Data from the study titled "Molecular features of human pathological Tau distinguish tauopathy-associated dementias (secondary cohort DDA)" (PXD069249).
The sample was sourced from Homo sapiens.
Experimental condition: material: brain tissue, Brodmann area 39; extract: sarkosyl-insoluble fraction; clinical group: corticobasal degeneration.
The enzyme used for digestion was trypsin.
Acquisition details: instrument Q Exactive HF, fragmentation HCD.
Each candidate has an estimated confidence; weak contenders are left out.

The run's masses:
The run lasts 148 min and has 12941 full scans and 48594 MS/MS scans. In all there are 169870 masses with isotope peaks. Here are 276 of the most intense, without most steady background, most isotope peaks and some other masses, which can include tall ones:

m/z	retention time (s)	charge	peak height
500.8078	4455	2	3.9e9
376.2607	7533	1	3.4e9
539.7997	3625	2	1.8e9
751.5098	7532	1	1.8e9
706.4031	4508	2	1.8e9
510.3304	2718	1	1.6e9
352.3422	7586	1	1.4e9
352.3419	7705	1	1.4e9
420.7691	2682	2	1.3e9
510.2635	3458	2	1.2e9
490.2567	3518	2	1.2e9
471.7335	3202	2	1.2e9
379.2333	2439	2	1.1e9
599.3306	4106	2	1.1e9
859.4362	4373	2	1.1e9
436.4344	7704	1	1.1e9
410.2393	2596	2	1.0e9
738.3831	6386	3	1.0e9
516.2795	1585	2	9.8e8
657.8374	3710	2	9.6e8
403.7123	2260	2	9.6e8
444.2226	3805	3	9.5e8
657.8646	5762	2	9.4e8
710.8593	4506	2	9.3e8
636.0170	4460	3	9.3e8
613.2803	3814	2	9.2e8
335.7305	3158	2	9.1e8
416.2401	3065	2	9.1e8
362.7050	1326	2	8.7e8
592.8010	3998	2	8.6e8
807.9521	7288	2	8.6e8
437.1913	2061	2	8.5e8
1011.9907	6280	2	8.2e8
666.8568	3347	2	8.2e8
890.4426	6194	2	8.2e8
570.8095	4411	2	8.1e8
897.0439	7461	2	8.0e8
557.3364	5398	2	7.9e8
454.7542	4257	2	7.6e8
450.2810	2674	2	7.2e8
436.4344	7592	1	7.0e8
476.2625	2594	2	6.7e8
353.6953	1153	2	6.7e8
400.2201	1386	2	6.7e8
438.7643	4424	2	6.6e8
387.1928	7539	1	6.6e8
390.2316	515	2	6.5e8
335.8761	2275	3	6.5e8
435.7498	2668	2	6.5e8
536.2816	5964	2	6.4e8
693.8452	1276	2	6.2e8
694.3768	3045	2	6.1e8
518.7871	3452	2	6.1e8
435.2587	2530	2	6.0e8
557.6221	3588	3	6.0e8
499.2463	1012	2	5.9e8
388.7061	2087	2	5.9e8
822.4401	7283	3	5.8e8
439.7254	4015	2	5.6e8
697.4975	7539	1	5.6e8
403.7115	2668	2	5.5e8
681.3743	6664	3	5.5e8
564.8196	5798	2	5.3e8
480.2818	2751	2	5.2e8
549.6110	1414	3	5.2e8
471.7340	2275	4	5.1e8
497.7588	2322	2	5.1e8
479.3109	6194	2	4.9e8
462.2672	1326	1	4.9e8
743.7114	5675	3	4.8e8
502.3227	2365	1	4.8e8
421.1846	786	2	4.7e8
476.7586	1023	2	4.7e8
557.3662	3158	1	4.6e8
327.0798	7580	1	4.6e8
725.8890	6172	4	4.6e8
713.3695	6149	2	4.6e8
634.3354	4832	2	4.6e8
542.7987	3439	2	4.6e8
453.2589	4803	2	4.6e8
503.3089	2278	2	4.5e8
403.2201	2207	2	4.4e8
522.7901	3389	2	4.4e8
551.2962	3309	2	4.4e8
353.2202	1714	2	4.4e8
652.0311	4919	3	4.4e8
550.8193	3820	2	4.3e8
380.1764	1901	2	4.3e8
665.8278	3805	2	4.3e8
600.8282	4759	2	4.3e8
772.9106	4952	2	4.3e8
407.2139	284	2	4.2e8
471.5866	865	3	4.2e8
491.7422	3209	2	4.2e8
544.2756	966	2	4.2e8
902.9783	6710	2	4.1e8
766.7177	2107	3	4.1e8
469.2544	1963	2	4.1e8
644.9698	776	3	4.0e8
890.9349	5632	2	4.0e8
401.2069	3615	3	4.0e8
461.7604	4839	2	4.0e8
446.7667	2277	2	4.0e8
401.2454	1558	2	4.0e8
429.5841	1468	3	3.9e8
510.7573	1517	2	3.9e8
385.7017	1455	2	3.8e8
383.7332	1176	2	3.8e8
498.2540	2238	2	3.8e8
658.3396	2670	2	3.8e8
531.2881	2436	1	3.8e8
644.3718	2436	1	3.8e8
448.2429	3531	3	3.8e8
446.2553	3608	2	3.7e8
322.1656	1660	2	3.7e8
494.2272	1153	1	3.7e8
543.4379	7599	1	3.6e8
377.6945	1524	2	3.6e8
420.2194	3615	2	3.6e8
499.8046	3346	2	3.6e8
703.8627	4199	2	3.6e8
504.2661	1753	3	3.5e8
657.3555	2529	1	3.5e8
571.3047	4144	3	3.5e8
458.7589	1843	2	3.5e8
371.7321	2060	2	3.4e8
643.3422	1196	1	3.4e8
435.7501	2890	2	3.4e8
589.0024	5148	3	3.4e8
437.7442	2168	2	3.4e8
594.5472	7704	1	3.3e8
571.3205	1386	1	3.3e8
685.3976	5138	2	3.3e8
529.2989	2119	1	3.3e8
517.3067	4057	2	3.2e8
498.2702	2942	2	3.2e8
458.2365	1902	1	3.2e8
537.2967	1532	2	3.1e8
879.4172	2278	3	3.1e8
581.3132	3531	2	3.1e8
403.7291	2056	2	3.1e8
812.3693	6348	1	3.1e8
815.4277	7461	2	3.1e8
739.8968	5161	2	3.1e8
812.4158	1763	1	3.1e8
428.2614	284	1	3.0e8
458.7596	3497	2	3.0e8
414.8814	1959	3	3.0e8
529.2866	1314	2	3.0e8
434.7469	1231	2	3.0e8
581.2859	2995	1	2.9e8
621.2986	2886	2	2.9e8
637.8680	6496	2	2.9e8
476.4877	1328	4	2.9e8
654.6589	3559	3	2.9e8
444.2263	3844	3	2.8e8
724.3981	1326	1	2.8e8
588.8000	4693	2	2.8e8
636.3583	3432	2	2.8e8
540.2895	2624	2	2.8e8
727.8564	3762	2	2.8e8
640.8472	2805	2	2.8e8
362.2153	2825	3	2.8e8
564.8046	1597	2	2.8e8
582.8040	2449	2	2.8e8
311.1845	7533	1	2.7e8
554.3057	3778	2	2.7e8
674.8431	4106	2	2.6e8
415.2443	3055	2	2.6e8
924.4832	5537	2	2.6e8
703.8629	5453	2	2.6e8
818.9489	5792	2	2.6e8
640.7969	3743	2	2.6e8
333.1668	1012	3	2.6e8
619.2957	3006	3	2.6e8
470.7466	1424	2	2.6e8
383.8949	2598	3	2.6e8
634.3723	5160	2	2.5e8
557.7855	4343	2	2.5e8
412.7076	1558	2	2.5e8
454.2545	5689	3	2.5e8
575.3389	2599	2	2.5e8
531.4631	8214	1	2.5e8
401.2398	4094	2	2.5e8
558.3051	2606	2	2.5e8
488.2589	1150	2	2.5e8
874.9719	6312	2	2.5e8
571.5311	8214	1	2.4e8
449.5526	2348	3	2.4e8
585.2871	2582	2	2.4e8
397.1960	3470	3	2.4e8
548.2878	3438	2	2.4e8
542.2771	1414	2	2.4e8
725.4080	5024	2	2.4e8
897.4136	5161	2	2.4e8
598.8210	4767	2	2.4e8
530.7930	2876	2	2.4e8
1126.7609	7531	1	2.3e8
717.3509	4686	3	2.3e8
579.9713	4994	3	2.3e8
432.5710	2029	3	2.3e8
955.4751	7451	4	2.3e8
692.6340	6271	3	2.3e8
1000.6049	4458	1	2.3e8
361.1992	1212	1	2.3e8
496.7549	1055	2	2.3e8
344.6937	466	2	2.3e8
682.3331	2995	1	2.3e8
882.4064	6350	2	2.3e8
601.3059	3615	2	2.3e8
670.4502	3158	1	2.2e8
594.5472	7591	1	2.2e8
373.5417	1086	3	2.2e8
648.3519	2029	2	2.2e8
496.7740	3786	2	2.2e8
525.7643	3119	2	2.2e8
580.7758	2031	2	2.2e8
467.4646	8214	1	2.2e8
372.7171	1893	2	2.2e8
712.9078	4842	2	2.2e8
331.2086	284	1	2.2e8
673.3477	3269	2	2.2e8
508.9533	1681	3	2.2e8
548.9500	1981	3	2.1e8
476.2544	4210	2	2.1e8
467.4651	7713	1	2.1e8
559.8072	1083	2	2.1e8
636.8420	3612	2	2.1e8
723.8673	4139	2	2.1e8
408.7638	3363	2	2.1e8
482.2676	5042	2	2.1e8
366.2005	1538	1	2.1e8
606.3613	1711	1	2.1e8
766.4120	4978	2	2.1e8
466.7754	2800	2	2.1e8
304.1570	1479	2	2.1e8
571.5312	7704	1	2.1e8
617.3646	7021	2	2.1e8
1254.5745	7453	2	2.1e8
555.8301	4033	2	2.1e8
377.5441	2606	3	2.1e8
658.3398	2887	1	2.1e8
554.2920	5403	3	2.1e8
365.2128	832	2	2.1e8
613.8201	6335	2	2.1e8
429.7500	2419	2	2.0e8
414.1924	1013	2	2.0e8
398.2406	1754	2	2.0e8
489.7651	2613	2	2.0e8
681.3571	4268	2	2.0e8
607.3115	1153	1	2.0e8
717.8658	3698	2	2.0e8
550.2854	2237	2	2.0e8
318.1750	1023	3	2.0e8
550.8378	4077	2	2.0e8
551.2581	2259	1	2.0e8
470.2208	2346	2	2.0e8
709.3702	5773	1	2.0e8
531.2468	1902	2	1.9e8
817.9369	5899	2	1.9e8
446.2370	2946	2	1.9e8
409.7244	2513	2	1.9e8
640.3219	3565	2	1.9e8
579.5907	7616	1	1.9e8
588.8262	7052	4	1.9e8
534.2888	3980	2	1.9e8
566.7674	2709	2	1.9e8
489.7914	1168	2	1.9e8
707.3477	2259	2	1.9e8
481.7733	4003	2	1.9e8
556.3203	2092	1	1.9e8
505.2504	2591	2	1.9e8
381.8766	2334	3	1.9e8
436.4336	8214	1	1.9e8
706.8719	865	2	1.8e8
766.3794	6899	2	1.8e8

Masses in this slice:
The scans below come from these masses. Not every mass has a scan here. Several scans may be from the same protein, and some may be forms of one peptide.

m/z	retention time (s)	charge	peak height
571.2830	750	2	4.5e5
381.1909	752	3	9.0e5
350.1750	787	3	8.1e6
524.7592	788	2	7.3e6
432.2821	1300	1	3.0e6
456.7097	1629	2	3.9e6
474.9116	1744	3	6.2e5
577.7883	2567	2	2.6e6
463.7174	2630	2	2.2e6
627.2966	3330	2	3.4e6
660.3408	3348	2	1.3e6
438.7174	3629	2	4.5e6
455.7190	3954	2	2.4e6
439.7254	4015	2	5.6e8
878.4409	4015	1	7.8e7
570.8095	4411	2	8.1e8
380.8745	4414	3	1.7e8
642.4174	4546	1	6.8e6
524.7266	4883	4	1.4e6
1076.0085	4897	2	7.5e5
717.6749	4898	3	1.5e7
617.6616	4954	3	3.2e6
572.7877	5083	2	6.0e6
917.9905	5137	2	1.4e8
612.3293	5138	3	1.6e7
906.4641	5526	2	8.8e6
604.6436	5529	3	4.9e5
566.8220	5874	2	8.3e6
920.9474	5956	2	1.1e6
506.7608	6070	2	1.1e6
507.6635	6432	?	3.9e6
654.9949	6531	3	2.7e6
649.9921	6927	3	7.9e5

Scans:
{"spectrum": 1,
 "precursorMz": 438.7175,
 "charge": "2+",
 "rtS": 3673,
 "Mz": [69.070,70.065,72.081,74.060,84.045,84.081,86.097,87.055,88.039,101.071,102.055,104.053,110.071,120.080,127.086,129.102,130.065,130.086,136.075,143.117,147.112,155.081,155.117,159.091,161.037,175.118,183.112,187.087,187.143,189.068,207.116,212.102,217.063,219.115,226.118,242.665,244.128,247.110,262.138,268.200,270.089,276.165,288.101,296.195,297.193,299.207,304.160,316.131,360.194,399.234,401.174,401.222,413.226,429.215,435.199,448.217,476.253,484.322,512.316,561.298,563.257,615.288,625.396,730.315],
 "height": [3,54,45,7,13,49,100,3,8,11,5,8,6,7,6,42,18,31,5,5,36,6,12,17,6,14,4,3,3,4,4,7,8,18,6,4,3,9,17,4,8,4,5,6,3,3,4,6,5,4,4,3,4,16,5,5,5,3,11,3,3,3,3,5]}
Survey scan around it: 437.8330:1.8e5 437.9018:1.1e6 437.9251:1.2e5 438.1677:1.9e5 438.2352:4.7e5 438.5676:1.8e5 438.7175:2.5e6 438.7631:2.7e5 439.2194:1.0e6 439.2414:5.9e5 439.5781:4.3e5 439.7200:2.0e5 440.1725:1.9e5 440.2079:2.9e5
Best hit: M[Oxidation]S[Dehydrated]VIWDK
Est. probability: 0.90
Lower-ranked matches: none in contention
From: Dihydropyrimidinase-related protein 2 (DPYSL2, Q16555) (or a close relative)
Fragment annotation:
72.081 → V immonium
84.081 → K-17 immonium
86.097 → L/I immonium
88.039 → D immonium
104.053 → M immonium
129.102 → y1-18
130.086 → y1-17
147.112 → y1
159.091 → W immonium
189.068 → a2
217.063 → b2
244.128 → y2-18
262.138 → y2
316.131 → b3
399.234 → VIW internal
401.222 → a4
429.215 → b4
448.217 → y3
561.298 → y4
615.288 → b5
730.315 → b6

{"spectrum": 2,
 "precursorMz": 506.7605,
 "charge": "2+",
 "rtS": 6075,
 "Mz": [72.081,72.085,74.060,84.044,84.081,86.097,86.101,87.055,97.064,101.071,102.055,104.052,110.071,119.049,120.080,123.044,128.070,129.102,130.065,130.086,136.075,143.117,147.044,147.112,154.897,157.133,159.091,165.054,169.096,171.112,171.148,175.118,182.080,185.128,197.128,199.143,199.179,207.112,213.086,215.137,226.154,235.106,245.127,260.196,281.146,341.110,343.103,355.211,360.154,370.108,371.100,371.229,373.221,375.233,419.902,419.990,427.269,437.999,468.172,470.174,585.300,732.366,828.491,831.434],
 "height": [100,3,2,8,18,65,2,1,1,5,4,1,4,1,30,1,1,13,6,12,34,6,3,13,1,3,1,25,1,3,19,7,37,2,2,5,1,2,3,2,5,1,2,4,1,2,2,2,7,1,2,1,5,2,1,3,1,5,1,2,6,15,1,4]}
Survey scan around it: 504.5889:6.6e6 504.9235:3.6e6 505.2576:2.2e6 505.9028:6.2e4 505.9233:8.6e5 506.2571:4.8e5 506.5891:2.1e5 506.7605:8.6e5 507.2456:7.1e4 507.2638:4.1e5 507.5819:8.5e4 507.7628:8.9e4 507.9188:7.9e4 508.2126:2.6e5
Best hit: KPFPDFVY
Est. probability: 0.95
Lower-ranked matches: none in contention
From: Dihydropyrimidinase-related protein 2 (DPYSL2, Q16555)
Fragment annotation:
72.081 → V immonium
84.081 → K-17 immonium
120.080 → F immonium
136.075 → Y immonium
182.080 → y1
213.086 → PD internal
226.154 → b2
245.127 → PF internal
281.146 → y2
355.211 → b3-18
360.154 → FPD internal
373.221 → b3
585.300 → b5
732.366 → b6
831.434 → b7

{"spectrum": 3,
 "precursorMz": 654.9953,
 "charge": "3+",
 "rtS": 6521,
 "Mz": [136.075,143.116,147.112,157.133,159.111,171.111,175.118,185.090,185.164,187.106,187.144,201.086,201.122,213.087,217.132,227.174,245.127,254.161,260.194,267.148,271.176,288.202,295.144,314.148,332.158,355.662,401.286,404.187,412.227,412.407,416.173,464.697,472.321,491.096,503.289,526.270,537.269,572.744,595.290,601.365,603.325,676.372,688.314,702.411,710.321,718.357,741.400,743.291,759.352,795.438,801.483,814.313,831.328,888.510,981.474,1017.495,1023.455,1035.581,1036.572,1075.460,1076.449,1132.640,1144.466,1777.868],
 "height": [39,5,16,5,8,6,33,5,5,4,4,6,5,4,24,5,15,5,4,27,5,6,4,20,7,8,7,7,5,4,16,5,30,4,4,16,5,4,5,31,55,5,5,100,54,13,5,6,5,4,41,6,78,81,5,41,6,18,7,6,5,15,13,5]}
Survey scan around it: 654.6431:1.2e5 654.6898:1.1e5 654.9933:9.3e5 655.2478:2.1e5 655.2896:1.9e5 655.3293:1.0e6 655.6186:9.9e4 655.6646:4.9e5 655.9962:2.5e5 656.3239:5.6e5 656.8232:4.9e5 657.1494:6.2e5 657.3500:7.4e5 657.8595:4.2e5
Best hit: no reliable match

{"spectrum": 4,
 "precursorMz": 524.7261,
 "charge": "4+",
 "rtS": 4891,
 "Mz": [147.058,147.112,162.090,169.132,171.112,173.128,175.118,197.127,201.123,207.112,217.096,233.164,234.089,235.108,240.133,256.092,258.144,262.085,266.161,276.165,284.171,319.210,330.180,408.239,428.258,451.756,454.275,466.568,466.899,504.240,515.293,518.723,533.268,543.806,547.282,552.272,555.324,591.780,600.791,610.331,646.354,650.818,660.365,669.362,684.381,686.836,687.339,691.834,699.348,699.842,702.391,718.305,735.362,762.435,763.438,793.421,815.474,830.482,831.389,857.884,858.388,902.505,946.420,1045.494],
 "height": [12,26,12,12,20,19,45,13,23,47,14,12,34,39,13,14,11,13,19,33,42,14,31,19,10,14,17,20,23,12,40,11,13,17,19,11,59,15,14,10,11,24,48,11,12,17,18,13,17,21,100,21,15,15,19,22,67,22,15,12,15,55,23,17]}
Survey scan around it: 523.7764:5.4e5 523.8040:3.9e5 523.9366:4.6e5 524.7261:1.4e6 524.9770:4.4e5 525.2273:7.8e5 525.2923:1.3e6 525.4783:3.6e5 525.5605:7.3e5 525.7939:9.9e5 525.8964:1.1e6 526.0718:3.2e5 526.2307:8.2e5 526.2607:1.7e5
Best hit: SC[Propionamide]C[Propionamide]DYSLHVDISEW[Dioxidation]HK
Est. probability: 0.40
Lower-ranked matches: none in contention
From: Dihydropyrimidinase-related protein 2 (DPYSL2, Q16555), if the peptide is right
Fragment annotation:
147.112 → y1
234.089 → a2
262.085 → b2
266.161 → y2-18
284.171 → y2
591.780 → y9^2
691.834 → y11^2
718.305 → y5
831.389 → y6
946.420 → y7
1045.494 → y8

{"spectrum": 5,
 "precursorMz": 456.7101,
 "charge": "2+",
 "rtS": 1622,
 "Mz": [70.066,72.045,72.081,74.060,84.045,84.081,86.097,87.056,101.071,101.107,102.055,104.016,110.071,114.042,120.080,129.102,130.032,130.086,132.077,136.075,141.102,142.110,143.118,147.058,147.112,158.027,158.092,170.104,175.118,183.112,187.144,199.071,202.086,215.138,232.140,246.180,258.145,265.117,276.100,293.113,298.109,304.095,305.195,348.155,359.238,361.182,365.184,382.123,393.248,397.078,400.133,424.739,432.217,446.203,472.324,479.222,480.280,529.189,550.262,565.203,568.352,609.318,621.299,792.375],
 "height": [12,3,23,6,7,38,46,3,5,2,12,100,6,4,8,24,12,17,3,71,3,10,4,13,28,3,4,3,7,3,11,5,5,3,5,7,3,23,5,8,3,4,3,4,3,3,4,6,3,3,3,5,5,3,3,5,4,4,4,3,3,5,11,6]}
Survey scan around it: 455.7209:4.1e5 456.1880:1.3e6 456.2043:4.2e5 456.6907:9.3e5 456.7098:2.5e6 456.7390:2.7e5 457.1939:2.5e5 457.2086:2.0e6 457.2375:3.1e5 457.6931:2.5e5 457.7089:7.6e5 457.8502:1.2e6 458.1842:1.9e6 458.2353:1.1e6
Best hit: C[Propionamide]EESFVK
Est. probability: 0.99
Lower-ranked matches: none in contention
From: Complement decay-accelerating factor (CD55, P08174) (or a close relative)
Fragment annotation:
72.081 → V immonium
84.045 → E-18 immonium
84.081 → K-17 immonium
101.107 → K immonium
102.055 → E immonium
120.080 → F immonium
129.102 → y1-18
130.086 → y1-17
147.058 → a1
147.112 → y1
246.180 → y2
276.100 → a2
304.095 → b2
393.248 → y3
480.280 → y4
609.318 → y5

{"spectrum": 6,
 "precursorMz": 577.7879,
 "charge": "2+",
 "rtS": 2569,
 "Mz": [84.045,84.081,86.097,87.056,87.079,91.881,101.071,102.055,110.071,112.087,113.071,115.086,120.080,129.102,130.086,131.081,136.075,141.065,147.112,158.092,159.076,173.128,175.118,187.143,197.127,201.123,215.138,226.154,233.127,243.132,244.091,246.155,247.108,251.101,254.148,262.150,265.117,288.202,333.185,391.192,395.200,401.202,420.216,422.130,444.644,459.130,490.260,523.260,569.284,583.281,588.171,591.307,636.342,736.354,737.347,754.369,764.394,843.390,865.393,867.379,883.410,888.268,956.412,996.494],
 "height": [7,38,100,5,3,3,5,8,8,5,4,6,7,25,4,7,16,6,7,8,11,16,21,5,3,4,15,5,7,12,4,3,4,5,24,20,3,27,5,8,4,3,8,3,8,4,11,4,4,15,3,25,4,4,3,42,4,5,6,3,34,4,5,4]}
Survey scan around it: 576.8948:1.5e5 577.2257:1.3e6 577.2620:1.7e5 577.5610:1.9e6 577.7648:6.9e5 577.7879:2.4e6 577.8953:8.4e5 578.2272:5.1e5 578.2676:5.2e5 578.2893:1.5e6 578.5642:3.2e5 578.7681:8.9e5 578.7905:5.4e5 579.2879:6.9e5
Best hit: GTIEYTVESR
Est. probability: 0.99
Lower-ranked matches: none in contention
From: Oxidation resistance protein 1 (OXR1, Q8N573)
Fragment annotation:
84.045 → E-18 immonium
86.097 → L/I immonium
102.055 → E immonium
112.087 → R-17 immonium
131.081 → a2
136.075 → Y immonium
141.065 → b2-18
158.092 → y1-17
159.076 → b2
173.128 → TV-28 internal
175.118 → y1
187.143 → TI-28 internal
197.127 → TI-18 internal
201.123 → TV internal
215.138 → TI internal
243.132 → IE internal
247.108 → YT-18 internal
254.148 → b3-18
262.150 → y2
265.117 → YT internal
391.192 → y3
401.202 → b4
490.260 → y4
591.307 → y5
736.354 → y6-18
737.347 → y6-17
754.369 → y6
865.393 → y7-18
883.410 → y7
996.494 → y8

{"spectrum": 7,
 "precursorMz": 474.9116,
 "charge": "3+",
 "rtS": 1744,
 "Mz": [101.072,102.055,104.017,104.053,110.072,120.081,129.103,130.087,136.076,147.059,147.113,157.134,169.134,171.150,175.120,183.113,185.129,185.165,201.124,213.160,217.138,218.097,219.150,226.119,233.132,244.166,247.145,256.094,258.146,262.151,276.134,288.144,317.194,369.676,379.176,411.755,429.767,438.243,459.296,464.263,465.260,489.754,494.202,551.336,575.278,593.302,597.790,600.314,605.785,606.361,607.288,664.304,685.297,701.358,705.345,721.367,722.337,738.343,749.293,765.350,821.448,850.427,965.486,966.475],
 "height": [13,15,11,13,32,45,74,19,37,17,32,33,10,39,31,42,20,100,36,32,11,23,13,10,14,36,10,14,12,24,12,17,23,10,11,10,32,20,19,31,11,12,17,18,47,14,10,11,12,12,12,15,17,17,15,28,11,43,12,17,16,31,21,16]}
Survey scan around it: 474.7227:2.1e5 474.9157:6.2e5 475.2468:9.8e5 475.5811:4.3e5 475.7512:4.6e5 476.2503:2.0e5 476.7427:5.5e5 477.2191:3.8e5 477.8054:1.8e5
Best hit: VIAC[Propionamide]DGGGGALGHPK
Est. probability: 0.90
Lower-ranked matches: none in contention
From: NADH dehydrogenase [ubiquinone] iron-sulfur protein 6, mitochondrial (NDUFS6, O75380)
Fragment annotation:
110.072 → H immonium
129.103 → y1-18
130.087 → y1-17
147.113 → y1
185.165 → a2
213.160 → b2
244.166 → y2
438.243 → y4
551.336 → y5
605.785 → y13^2
965.486 → y11
Likely co-fragmented peptide: EVTDKEQEFAAR, charge 3, m/z 474.90; its peaks: y1 175.120, y3 317.194, y4 464.263, y5 593.302, y6 721.367

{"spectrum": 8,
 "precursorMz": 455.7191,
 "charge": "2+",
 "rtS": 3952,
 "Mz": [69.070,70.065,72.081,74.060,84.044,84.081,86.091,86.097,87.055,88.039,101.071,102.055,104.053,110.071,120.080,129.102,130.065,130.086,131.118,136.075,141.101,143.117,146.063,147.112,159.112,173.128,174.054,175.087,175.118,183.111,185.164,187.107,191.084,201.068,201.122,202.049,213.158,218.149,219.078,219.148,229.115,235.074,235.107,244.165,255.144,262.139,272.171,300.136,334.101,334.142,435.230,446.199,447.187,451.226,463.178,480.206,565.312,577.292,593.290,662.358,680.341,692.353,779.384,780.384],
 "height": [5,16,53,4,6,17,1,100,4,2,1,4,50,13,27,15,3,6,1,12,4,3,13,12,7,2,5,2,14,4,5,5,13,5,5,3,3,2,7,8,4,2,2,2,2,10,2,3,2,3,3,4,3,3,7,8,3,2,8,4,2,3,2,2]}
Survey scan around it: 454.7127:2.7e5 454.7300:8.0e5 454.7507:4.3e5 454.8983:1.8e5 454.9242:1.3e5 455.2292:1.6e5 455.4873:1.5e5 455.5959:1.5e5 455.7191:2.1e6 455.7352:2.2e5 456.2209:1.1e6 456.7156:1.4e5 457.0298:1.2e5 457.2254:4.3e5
Best hit: MSVIW[Dioxidation]DK
Est. probability: 0.90
Lower-ranked matches: none in contention
From: Dihydropyrimidinase-related protein 2 (DPYSL2, Q16555) (or a close relative)
Fragment annotation:
72.081 → V immonium
84.081 → K-17 immonium
86.097 → L/I immonium
88.039 → D immonium
104.053 → M immonium
129.102 → y1-18
130.086 → y1-17
147.112 → y1
159.112 → SV-28 internal
185.164 → VI-28 internal
187.107 → SV internal
191.084 → a2
201.068 → b2-18
213.158 → VI internal
219.078 → b2
262.139 → y2
300.136 → b3-18
334.101 → W[Dioxidation]D internal
447.187 → IW[Dioxidation]D internal
463.178 → y3-17
480.206 → y3
593.290 → y4
692.353 → y5
779.384 → y6

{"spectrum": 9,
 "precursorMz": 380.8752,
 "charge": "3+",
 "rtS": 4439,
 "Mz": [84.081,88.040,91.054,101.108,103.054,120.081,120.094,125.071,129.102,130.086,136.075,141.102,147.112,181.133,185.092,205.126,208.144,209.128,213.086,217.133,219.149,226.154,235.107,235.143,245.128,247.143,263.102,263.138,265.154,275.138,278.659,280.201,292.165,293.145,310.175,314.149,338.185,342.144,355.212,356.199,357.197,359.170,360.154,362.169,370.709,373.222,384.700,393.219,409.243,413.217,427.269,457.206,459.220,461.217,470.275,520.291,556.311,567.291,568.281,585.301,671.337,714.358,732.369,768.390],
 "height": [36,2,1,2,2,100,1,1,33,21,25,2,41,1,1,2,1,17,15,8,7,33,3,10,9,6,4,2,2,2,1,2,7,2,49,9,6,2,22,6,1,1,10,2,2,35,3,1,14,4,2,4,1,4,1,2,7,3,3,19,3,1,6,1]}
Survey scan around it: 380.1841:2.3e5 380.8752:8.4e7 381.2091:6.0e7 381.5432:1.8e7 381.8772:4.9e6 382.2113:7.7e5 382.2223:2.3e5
Relative to scan 2, this peptide measures about 128.10 Da heavier. The peaks in common include that scan's b2, b3, b5 and b6. Moved by the same mass: scan 2's y1 to 310.175 (y2 here), y2 to 409.243 (y3 here).
Best hit: KPFPDFVYK
Est. probability: 0.99
Lower-ranked matches: none in contention
From: Dihydropyrimidinase-related protein 2 (DPYSL2, Q16555)
Fragment annotation:
84.081 → K-17 immonium
88.040 → D immonium
101.108 → a1
120.081 → F immonium
129.102 → y1-18
130.086 → y1-17
136.075 → Y immonium
147.112 → y1
185.092 → PD-28 internal
205.126 → y3^2
208.144 → b2-18
209.128 → b2-17
213.086 → PD internal
217.133 → PF-28 internal
219.149 → FV-28 internal
226.154 → b2
235.107 → DF-28 internal
235.143 → VY-28 internal
245.128 → PF internal
247.143 → FV internal
263.102 → DF internal
263.138 → VY internal
278.659 → y4^2
292.165 → y2-18
310.175 → y2
355.212 → b3-18
356.199 → b3-17
360.154 → FPD internal
362.169 → DFV internal
373.222 → b3
384.700 → y6^2
409.243 → y3
457.206 → PFPD internal
459.220 → PDFV internal
470.275 → b4
556.311 → y4
567.291 → b5-18
585.301 → b5
671.337 → y5
714.358 → b6-18
732.369 → b6
768.390 → y6

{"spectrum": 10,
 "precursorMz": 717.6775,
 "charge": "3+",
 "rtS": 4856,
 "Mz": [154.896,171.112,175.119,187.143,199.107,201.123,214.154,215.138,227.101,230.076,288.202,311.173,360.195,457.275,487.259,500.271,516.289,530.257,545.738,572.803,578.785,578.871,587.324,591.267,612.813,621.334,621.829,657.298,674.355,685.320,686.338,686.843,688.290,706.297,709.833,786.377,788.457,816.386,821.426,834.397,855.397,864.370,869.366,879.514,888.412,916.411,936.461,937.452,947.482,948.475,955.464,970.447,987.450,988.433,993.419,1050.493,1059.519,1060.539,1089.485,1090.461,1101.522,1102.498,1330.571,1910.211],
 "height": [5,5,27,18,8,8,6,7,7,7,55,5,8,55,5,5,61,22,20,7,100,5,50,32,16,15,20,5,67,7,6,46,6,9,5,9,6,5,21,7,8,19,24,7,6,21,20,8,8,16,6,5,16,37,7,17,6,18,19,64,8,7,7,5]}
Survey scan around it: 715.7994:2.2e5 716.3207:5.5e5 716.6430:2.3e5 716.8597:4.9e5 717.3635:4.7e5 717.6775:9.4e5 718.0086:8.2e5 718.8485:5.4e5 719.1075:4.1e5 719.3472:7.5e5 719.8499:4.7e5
Best hit: LTGFHETSN[Deamidated]INDFSAGVANR
Est. probability: 0.95
Lower-ranked matches: none in contention
From: Glutamine synthetase (GLUL, P15104)
Fragment annotation:
175.119 → y1
187.143 → a2
215.138 → b2
360.195 → y3
516.289 → y5
587.324 → y6
657.298 → b12-17^2
674.355 → y7
685.320 → b6
786.377 → b7
821.426 → y8
855.397 → b8-18
936.461 → y9
988.433 → b9
1050.493 → y10
1101.522 → b10
1330.571 → b12

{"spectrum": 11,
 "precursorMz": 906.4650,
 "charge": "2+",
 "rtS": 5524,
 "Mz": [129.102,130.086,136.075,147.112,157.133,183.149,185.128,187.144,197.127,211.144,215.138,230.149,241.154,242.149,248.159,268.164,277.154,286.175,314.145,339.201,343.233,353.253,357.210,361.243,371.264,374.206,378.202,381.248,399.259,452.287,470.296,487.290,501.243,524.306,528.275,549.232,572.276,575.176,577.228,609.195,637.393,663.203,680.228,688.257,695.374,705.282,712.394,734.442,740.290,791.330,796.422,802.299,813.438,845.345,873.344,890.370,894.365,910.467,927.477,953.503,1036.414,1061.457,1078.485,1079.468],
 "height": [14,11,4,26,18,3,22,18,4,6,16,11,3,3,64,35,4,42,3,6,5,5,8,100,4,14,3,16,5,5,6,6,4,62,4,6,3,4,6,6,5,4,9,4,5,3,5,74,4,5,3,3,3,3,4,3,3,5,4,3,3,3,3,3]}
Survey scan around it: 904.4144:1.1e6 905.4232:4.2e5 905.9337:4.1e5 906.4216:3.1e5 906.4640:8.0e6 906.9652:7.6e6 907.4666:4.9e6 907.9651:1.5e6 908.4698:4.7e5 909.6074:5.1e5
Best hit: AITIANQTNC[Trioxidation]PLYITK
Est. probability: 0.90
Lower-ranked matches: none in contention
From: Dihydropyrimidinase-related protein 2 (DPYSL2, Q16555)
Fragment annotation:
129.102 → y1-18
130.086 → y1-17
136.075 → Y immonium
147.112 → y1
157.133 → a2
183.149 → PL-28 internal
185.128 → b2
187.144 → IT-28 internal
197.127 → IT-18 internal
211.144 → PL internal
215.138 → IT internal
230.149 → y2-18
248.159 → y2
268.164 → b3-18
277.154 → LY internal
286.175 → b3
314.145 → ANQ internal
343.233 → y3-18
361.243 → y3
371.264 → a4
374.206 → PLY internal
378.202 → YIT internal
381.248 → b4-18
399.259 → b4
452.287 → b5-18
470.296 → b5
487.290 → PLYI internal
524.306 → y4
637.393 → y5
695.374 → b7-17
712.394 → b7
734.442 → y6
796.422 → b8-17
813.438 → b8
910.467 → b9-17
1061.457 → b10-17
1078.485 → b10

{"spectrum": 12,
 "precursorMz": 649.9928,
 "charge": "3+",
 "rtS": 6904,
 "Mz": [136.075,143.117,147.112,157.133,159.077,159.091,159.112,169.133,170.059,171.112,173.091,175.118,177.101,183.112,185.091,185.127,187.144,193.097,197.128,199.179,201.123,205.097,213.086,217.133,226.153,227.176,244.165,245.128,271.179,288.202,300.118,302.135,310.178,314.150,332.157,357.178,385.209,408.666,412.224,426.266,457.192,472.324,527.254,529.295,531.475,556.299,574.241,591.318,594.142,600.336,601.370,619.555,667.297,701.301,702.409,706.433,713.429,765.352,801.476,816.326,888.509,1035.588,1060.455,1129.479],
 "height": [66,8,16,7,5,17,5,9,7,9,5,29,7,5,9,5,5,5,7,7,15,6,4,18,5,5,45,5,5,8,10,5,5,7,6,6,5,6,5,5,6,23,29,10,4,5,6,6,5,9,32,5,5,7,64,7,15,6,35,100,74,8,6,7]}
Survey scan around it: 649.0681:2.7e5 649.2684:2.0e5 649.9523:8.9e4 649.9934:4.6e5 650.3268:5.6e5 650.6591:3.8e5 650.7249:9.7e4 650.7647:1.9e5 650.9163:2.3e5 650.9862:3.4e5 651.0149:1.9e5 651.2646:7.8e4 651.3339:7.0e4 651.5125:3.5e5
Best hit: RPSAN[Deamidated]C[Propionamide]DPFSVTEALIR
Est. probability: 0.98
Lower-ranked matches: none in contention
From: Glutamine synthetase (GLUL, P15104)
Fragment annotation:
157.133 → AL-28 internal
159.077 → SA internal
175.118 → y1
183.112 → VT-18 internal
185.091 → PS internal
185.127 → AL internal
199.179 → LI-28 internal
201.123 → VT internal
213.086 → DP internal
217.133 → PF-28 internal
227.176 → LI internal
245.128 → PF internal
271.179 → y2-17
288.202 → y2
302.135 → TEA internal
314.150 → PFS-18 internal
332.157 → PFS internal
408.666 → b7^2
412.224 → b4
457.192 → b8^2
472.324 → y4
527.254 → b5
574.241 → b10^2
601.370 → y5
701.301 → b6
702.409 → y6
801.476 → y7
816.326 → b7
888.509 → y8
1035.588 → y9
1060.455 → b9
1129.479 → b10-18

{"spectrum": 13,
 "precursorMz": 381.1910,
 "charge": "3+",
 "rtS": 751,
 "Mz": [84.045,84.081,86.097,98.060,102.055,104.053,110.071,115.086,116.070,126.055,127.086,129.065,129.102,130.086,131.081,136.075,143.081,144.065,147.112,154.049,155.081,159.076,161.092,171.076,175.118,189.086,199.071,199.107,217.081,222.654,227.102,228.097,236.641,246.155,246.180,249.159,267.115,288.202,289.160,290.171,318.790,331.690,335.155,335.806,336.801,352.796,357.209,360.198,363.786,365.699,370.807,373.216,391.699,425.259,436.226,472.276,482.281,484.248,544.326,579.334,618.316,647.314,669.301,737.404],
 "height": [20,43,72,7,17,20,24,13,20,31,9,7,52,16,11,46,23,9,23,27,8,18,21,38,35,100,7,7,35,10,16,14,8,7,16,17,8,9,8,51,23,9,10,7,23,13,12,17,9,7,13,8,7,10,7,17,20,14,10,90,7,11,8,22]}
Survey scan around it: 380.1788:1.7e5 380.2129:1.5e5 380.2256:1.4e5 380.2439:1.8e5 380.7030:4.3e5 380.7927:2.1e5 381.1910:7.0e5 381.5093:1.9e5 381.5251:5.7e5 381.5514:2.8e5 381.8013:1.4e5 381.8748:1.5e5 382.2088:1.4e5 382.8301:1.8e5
Best hit: SESTGTPGHLR
Est. probability: 0.99
Lower-ranked matches: none in contention
From: Oxidation resistance protein 1 (OXR1, Q8N573)
Fragment annotation:
84.045 → E-18 immonium
86.097 → L/I immonium
102.055 → E immonium
110.071 → H immonium
175.118 → y1
189.086 → a2
199.071 → b2-18
217.081 → b2
288.202 → y2
290.171 → y5^2
331.690 → y6-18^2
360.198 → y7-18^2
425.259 → y3
482.281 → y4
579.334 → y5
737.404 → y7

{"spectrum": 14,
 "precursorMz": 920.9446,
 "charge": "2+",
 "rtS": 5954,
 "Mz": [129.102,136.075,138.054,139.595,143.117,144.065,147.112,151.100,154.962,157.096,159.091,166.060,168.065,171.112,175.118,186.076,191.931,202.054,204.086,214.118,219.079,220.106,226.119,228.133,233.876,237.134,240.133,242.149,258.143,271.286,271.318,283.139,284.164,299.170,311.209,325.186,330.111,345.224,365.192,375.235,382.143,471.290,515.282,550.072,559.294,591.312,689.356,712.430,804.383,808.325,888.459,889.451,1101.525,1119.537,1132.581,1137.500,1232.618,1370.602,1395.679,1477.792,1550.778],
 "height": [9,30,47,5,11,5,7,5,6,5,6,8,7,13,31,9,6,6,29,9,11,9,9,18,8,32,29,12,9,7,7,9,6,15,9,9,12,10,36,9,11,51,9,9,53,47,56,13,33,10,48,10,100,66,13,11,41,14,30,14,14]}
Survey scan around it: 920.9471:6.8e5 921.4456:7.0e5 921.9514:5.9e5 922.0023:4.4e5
Best hit: VQAM[Oxidation]YIW[Oxidation]IDGTGEGLR
Est. probability: 0.75
Lower-ranked matches: none in contention
From: Glutamine synthetase (GLUL, P15104), if the peptide is right
Fragment annotation:
136.075 → Y immonium
159.091 → W immonium
175.118 → y1
228.133 → b2
299.170 → b3
345.224 → y3
382.143 → AM[Oxidation]Y internal
689.356 → y7
804.383 → y8
1101.525 → y10-18
1119.537 → y10
1232.618 → y11
1395.679 → y12

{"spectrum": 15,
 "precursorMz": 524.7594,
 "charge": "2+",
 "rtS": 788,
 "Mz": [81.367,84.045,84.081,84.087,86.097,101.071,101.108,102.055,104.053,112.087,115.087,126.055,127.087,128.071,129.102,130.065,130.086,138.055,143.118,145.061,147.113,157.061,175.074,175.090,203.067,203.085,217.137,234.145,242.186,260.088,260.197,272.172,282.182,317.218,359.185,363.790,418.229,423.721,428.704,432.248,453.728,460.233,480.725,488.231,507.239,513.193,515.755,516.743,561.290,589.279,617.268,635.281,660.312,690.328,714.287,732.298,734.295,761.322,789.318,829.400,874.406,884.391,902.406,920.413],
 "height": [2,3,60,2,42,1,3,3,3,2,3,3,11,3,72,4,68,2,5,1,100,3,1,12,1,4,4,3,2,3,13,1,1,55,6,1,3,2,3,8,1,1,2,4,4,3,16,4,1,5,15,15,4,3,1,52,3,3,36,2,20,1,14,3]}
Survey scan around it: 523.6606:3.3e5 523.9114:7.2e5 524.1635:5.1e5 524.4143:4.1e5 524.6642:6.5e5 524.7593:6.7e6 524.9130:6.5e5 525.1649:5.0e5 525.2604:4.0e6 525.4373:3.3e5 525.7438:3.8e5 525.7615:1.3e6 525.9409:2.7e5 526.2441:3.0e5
Best hit: AMREEN[Deamidated]GLK
Est. probability: 0.99
Lower-ranked matches: none in contention
From: Glutamine synthetase (GLUL, P15104)
Fragment annotation:
84.045 → E-18 immonium
84.081 → K-17 immonium
86.097 → L/I immonium
101.108 → K immonium
102.055 → E immonium
104.053 → M immonium
112.087 → R-17 immonium
129.102 → y1-18
130.086 → y1-17
147.113 → y1
175.090 → a2
203.085 → b2
242.186 → y2-18
260.197 → y2
317.218 → y3
359.185 → b3
423.721 → y7^2
432.248 → y4
460.233 → a4
480.725 → y8-17^2
488.231 → b4
515.755 → precursor-18^2
561.290 → y5
589.279 → a5
617.268 → b5
690.328 → y6
714.287 → b6-18
732.298 → b6
761.322 → a7
789.318 → b7
829.400 → y7-17
874.406 → a8
884.391 → b8-18
902.406 → b8

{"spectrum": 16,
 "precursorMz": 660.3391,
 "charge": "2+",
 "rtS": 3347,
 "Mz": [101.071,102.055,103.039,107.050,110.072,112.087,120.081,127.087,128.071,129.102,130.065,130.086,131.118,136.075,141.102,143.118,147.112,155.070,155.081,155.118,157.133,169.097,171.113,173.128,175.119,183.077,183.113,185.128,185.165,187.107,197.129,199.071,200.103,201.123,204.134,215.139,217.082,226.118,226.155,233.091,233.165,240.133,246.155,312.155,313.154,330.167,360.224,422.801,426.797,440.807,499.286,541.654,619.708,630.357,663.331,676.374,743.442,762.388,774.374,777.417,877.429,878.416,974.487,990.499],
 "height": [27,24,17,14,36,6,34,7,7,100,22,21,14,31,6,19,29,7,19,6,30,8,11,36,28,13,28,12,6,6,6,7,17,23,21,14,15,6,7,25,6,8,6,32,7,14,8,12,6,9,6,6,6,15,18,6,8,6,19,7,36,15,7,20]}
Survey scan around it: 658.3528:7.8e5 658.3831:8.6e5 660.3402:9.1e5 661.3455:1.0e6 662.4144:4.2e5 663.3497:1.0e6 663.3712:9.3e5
Best hit: LSEIDVSSEGVKG
Est. probability: 0.99
Lower-ranked matches: none in contention
From: EF-hand domain-containing protein D2 (EFHD2, Q96C19)
Fragment annotation:
102.055 → E immonium
173.128 → a2
183.113 → b2-18
187.107 → y2-17
201.123 → b2
204.134 → y2
312.155 → b3-18
330.167 → b3
360.224 → y4
663.331 → y7
762.388 → y8
877.429 → y9
990.499 → y10

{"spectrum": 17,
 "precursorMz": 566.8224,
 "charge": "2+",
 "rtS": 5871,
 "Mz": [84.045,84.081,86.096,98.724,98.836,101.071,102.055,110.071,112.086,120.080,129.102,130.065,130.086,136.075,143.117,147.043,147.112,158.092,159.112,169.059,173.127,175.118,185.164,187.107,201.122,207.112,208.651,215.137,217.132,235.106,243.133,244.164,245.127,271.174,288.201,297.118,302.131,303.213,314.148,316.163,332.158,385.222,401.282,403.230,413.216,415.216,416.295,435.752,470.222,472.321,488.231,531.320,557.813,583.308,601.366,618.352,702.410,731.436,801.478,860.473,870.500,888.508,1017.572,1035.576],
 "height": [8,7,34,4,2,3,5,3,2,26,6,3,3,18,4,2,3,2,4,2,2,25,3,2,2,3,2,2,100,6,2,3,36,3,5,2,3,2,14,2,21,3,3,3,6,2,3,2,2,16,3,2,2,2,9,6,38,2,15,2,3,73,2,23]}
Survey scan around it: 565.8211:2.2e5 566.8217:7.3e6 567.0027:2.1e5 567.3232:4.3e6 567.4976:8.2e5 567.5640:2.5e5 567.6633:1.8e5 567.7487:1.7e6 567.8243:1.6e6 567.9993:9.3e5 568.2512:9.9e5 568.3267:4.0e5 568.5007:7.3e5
Compared with scan 12, this peptide measures about 815.33 Da lighter. Shared peaks include that scan's y1, y2, y4, y5, y6, y7, y8 and y9. Shifted by that mass: scan 12's b9 to 245.127 (b2 here).
Best hit: PFSVTEALIR
Est. probability: 0.99
Lower-ranked matches: none in contention
From: Glutamine synthetase (GLUL, P15104)
Fragment annotation:
84.045 → E-18 immonium
86.096 → L/I immonium
102.055 → E immonium
112.086 → R-17 immonium
120.080 → F immonium
158.092 → y1-17
159.112 → SV-28 internal
173.127 → VT-28 internal
175.118 → y1
187.107 → SV internal
201.122 → VT internal
207.112 → FS-28 internal
217.132 → a2
235.106 → FS internal
245.127 → b2
271.174 → y2-17
288.201 → y2
302.131 → TEA internal
314.148 → b3-18
332.158 → b3
401.282 → y3
413.216 → b4-18
415.216 → TEAL internal
435.752 → y8-18^2
472.321 → y4
557.813 → precursor-18^2
601.366 → y5
702.410 → y6
801.478 → y7
870.500 → y8-18
888.508 → y8
1017.572 → y9-18
1035.576 → y9

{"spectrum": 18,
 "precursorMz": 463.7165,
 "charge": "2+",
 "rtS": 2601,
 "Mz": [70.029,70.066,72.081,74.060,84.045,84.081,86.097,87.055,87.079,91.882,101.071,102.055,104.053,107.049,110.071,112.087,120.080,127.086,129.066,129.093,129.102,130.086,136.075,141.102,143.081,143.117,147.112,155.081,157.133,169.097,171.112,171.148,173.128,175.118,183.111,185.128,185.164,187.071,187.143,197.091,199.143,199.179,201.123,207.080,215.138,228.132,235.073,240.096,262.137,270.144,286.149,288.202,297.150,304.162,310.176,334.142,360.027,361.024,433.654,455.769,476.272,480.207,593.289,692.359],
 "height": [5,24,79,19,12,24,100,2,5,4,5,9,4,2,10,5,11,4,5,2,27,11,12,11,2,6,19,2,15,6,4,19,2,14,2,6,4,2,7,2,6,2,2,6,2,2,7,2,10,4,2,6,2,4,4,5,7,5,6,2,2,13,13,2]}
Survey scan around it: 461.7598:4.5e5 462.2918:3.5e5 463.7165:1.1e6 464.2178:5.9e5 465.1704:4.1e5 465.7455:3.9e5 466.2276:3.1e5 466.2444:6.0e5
Compared with scan 8, this peptide measures about 15.99 Da heavier. The peaks in common include scan 8's y1, y2, y3, y4 and y5. Moved by the same mass: that scan's b2 to 235.073.
Best hit: M[Oxidation]SVIW[Dioxidation]DK
Est. probability: 0.90
Lower-ranked matches: none in contention
From: Dihydropyrimidinase-related protein 2 (DPYSL2, Q16555) (or a close relative)
Fragment annotation:
72.081 → V immonium
84.081 → K-17 immonium
86.097 → L/I immonium
104.053 → M immonium
129.102 → y1-18
130.086 → y1-17
147.112 → y1
207.080 → a2
235.073 → b2
262.137 → y2
270.144 → b3-64
297.150 → y4^2
334.142 → b3
480.207 → y3
593.289 → y4
692.359 → y5

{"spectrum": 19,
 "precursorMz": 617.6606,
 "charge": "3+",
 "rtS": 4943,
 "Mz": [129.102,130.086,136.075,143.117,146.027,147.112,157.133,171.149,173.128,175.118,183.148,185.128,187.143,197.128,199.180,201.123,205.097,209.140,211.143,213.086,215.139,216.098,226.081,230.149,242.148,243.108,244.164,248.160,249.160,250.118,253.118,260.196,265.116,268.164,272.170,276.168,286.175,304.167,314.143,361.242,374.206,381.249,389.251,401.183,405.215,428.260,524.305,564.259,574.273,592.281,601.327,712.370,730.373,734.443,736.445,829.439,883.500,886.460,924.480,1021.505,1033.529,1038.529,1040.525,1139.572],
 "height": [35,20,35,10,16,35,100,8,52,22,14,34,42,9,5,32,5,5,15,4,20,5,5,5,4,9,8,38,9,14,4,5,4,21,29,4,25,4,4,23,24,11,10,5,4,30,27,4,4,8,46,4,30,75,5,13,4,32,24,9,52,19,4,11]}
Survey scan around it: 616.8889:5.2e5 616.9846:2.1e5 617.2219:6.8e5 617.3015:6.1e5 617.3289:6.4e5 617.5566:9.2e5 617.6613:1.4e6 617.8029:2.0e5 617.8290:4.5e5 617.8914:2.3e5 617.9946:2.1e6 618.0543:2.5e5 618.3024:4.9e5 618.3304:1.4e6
Relative to scan 11, this peptide measures about 39.04 Da heavier. The peaks in common include scan 11's b2, b3, y1, y2, y3 and y4.
Best hit: AITIANQTNC[Propionamide]P[Oxidation]LYITK
Est. probability: 0.65
Lower-ranked matches: none in contention
From: Dihydropyrimidinase-related protein 2 (DPYSL2, Q16555), if the peptide is right
Fragment annotation:
129.102 → y1-18
130.086 → y1-17
136.075 → Y immonium
147.112 → y1
157.133 → a2
185.128 → b2
230.149 → y2-18
248.160 → y2
268.164 → b3-18
286.175 → b3
314.143 → ANQ internal
361.242 → y3
381.249 → b4-18
401.183 → C[Propionamide]P[Oxidation]L internal
524.305 → y4
924.480 → y7
1021.505 → y8-17
1038.529 → y8
1139.572 → y9

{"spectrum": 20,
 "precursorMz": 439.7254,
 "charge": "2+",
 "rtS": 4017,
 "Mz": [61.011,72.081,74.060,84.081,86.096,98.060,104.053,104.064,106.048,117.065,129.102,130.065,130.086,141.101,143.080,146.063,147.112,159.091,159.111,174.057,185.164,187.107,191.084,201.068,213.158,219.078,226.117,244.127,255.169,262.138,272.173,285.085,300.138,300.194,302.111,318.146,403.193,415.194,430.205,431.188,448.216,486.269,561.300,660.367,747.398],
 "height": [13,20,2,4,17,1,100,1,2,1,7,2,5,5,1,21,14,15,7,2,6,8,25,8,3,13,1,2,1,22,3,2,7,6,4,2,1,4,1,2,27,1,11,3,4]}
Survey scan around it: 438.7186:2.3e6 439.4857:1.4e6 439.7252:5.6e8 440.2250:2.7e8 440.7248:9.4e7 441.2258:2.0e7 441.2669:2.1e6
Relative to scan 8, the neutral mass is about 31.99 Da lighter. The peaks in common include scan 8's b2, y1 and y2. Shifted by that mass: scan 8's y3 to 448.216, y4 to 561.300, y5 to 660.367, y6 to 747.398.
Best hit: MSVIWDK
Est. probability: 0.99
Lower-ranked matches: none in contention
From: Dihydropyrimidinase-related protein 2 (DPYSL2, Q16555) (or a close relative)
Fragment annotation:
72.081 → V immonium
84.081 → K-17 immonium
86.096 → L/I immonium
104.053 → M immonium
129.102 → y1-18
130.086 → y1-17
147.112 → y1
159.091 → W immonium
159.111 → SV-28 internal
185.164 → VI-28 internal
187.107 → SV internal
191.084 → a2
201.068 → b2-18
213.158 → VI internal
219.078 → b2
244.127 → y2-18
262.138 → y2
300.138 → b3-18
302.111 → WD internal
318.146 → b3
415.194 → IWD internal
430.205 → y3-18
431.188 → y3-17
448.216 → y3
486.269 → SVIW internal
561.300 → y4
660.367 → y5
747.398 → y6

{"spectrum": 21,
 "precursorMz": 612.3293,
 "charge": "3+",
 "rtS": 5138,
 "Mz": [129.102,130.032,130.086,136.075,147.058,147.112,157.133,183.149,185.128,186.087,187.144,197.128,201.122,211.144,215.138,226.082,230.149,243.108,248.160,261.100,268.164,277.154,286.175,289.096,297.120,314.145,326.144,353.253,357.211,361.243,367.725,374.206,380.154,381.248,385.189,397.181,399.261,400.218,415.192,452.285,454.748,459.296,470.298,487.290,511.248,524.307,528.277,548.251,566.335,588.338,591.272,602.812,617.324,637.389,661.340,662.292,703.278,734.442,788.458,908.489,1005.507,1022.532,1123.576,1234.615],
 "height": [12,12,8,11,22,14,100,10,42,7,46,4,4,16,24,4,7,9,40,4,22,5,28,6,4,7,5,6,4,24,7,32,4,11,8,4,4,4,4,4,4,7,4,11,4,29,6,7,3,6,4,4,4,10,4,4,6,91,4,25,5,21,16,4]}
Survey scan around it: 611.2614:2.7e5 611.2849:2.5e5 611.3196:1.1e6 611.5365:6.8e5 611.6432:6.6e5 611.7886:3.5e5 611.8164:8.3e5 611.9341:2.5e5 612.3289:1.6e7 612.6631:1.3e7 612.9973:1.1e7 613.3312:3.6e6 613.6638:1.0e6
Relative to scan 11, the neutral mass is about 23.05 Da heavier. The peaks in common include scan 11's b4, b5, y1, y2, y3, y4, y5 and y6.
Best hit: AITIANQTNC[Propionamide]PLYITK
Est. probability: 0.99
Lower-ranked matches: none in contention
From: Dihydropyrimidinase-related protein 2 (DPYSL2, Q16555)
Fragment annotation:
129.102 → y1-18
130.086 → y1-17
136.075 → Y immonium
147.112 → y1
157.133 → a2
183.149 → PL-28 internal
185.128 → b2
186.087 → AN internal
187.144 → IT-28 internal
197.128 → IT-18 internal
211.144 → PL internal
215.138 → IT internal
230.149 → y2-18
243.108 → NQ internal
248.160 → y2
261.100 → NC[Propionamide]-28 internal
268.164 → b3-18
277.154 → LY internal
286.175 → b3
289.096 → NC[Propionamide] internal
314.145 → ANQ internal
361.243 → y3
367.725 → y6^2
374.206 → PLY internal
381.248 → b4-18
385.189 → C[Propionamide]PL internal
399.261 → b4
400.218 → TIAN internal
415.192 → ANQT internal
452.285 → b5-18
454.748 → y7^2
470.298 → b5
487.290 → PLYI internal
524.307 → y4
548.251 → C[Propionamide]PLY internal
588.338 → PLYIT internal
637.389 → y5
734.442 → y6
908.489 → y7
1005.507 → y8-17
1022.532 → y8
1123.576 → y9
1234.615 → y10-17

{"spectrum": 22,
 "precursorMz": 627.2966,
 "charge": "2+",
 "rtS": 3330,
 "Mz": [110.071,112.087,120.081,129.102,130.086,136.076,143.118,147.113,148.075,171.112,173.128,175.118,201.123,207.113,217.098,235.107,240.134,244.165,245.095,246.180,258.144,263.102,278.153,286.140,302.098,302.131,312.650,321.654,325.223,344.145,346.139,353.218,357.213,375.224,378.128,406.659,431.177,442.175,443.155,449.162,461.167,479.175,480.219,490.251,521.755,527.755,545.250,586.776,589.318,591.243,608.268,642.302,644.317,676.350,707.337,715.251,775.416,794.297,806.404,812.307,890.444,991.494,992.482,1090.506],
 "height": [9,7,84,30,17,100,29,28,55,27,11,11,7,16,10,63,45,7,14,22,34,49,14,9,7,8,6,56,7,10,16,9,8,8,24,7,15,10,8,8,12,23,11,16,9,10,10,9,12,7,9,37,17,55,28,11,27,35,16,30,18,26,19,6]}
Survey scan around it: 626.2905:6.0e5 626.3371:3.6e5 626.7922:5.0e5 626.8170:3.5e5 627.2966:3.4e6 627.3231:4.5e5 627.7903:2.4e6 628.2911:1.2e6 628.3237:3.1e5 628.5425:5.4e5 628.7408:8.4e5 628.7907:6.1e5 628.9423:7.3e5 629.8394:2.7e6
Best hit: FDTDPC[Propionamide]FLPK
Est. probability: 0.40
Lower-ranked matches: FTDDPC[Propionamide]FLPK (0.30)
Fragment annotation (best match):
120.081 → F immonium
129.102 → y1-18
130.086 → y1-17
147.113 → y1
235.107 → a2
244.165 → y2
245.095 → b2-18
263.102 → b2
346.139 → b3-18
461.167 → b4-18
479.175 → b4
545.250 → y9-17^2
775.416 → y6
890.444 → y7
991.494 → y8
Likely co-fragmented peptide: FDDAVVQSDMK, charge 2, m/z 627.79; its peaks: y2 278.153, b3 378.128, y5 608.268, y6 707.337, y7 806.404

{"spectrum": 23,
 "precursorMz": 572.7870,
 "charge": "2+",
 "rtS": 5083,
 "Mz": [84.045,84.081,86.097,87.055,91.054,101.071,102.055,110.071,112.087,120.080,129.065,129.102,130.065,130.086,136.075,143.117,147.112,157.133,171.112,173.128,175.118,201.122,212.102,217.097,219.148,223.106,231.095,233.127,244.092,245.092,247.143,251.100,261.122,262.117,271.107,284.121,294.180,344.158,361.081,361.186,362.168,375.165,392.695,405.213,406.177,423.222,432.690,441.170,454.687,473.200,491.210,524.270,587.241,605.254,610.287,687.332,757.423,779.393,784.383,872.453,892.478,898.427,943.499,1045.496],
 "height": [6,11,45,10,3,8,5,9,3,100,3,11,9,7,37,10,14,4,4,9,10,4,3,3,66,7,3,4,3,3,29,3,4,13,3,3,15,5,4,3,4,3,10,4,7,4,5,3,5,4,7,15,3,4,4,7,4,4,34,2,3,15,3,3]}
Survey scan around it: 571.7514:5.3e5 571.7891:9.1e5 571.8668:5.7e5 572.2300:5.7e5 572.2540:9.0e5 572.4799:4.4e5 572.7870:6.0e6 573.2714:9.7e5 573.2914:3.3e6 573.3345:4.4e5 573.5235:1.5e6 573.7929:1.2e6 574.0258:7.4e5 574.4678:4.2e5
Best hit: VFNPYTEFK
Est. probability: 0.99
Lower-ranked matches: none in contention
From: EF-hand domain-containing protein D2 (EFHD2, Q96C19)
Fragment annotation:
84.045 → E-18 immonium
84.081 → K-17 immonium
87.055 → N immonium
102.055 → E immonium
120.080 → F immonium
129.102 → y1-18
130.086 → y1-17
136.075 → Y immonium
147.112 → y1
212.102 → NP internal
219.148 → a2
231.095 → TE internal
233.127 → PY-28 internal
247.143 → b2
261.122 → PY internal
262.117 → FN internal
294.180 → y2
344.158 → b3-17
361.186 → b3
362.168 → PYT internal
375.165 → NPY internal
392.695 → y6^2
405.213 → y3-18
423.222 → y3
491.210 → PYTE internal
524.270 → y4
687.332 → y5
784.383 → y6
898.427 → y7
1045.496 → y8

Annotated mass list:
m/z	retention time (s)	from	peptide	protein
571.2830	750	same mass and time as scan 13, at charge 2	SESTGTPGHLR	OXR1
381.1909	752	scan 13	SESTGTPGHLR	OXR1
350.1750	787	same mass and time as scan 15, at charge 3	AMREEN[Deamidated]GLK	GLUL
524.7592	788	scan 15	AMREEN[Deamidated]GLK	GLUL
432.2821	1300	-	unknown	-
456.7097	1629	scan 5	C[Propionamide]EESFVK	CD55 (or a close relative)
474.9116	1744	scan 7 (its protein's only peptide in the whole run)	VIAC[Propionamide]DGGGGALGHPK	NDUFS6 (rests on one peptide)
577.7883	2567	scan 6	GTIEYTVESR	OXR1
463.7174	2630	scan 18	M[Oxidation]SVIW[Dioxidation]DK	DPYSL2 (or a close relative)
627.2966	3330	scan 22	FDTDPC[Propionamide]FLPK (only a guess)	-
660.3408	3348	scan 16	LSEIDVSSEGVKG	EFHD2
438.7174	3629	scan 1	M[Oxidation]S[Dehydrated]VIWDK	DPYSL2 (or a close relative)
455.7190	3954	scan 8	MSVIW[Dioxidation]DK	DPYSL2 (or a close relative)
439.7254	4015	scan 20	MSVIWDK	DPYSL2 (or a close relative)
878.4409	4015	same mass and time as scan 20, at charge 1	MSVIWDK	DPYSL2 (or a close relative)
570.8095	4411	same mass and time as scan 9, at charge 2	KPFPDFVYK	DPYSL2
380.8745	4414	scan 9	KPFPDFVYK	DPYSL2
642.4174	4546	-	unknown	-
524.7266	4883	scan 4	SC[Propionamide]C[Propionamide]DYSLHVDISEW[Dioxidation]HK (only a guess)	DPYSL2, if the peptide is right
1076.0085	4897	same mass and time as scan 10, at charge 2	LTGFHETSN[Deamidated]INDFSAGVANR	GLUL
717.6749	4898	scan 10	LTGFHETSN[Deamidated]INDFSAGVANR	GLUL
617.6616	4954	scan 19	AITIANQTNC[Propionamide]P[Oxidation]LYITK (uncertain)	DPYSL2, if the peptide is right
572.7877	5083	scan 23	VFNPYTEFK	EFHD2
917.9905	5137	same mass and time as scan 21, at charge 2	AITIANQTNC[Propionamide]PLYITK	DPYSL2
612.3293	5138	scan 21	AITIANQTNC[Propionamide]PLYITK	DPYSL2
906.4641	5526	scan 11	AITIANQTNC[Trioxidation]PLYITK	DPYSL2
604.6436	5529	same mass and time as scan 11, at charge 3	AITIANQTNC[Trioxidation]PLYITK	DPYSL2
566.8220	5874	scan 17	PFSVTEALIR	GLUL
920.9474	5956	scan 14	VQAM[Oxidation]YIW[Oxidation]IDGTGEGLR (uncertain)	GLUL, if the peptide is right
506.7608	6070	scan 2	KPFPDFVY	DPYSL2
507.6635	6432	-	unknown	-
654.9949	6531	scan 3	unknown	-
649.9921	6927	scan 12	RPSAN[Deamidated]C[Propionamide]DPFSVTEALIR	GLUL

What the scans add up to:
- Scans 1, 2, 8, 9, 11, 18, 20 and 21: 4 peptides of Dihydropyrimidinase-related protein 2 (DPYSL2, Q16555). These scans cover residues 239-254, 362-368 and 472-480 of its 572 residues. 1 of the peptides could also come from a close relative. Scans 4 and 19 may belong here too.
- Scans 6 and 13: 2 peptides of Oxidation resistance protein 1 (OXR1, Q8N573). These scans cover residues 97-106 and 386-396 of its 874 residues.
- Scans 10, 12, 15 and 17: 4 peptides of Glutamine synthetase (GLUL, P15104). These scans cover residues 260-268, 300-319 and 341-357 of its 373 residues. Scan 14 may belong here too.
- Scans 16 and 23: 2 peptides of EF-hand domain-containing protein D2 (EFHD2, Q96C19). These scans cover residues 79-87 and 177-189 of its 240 residues.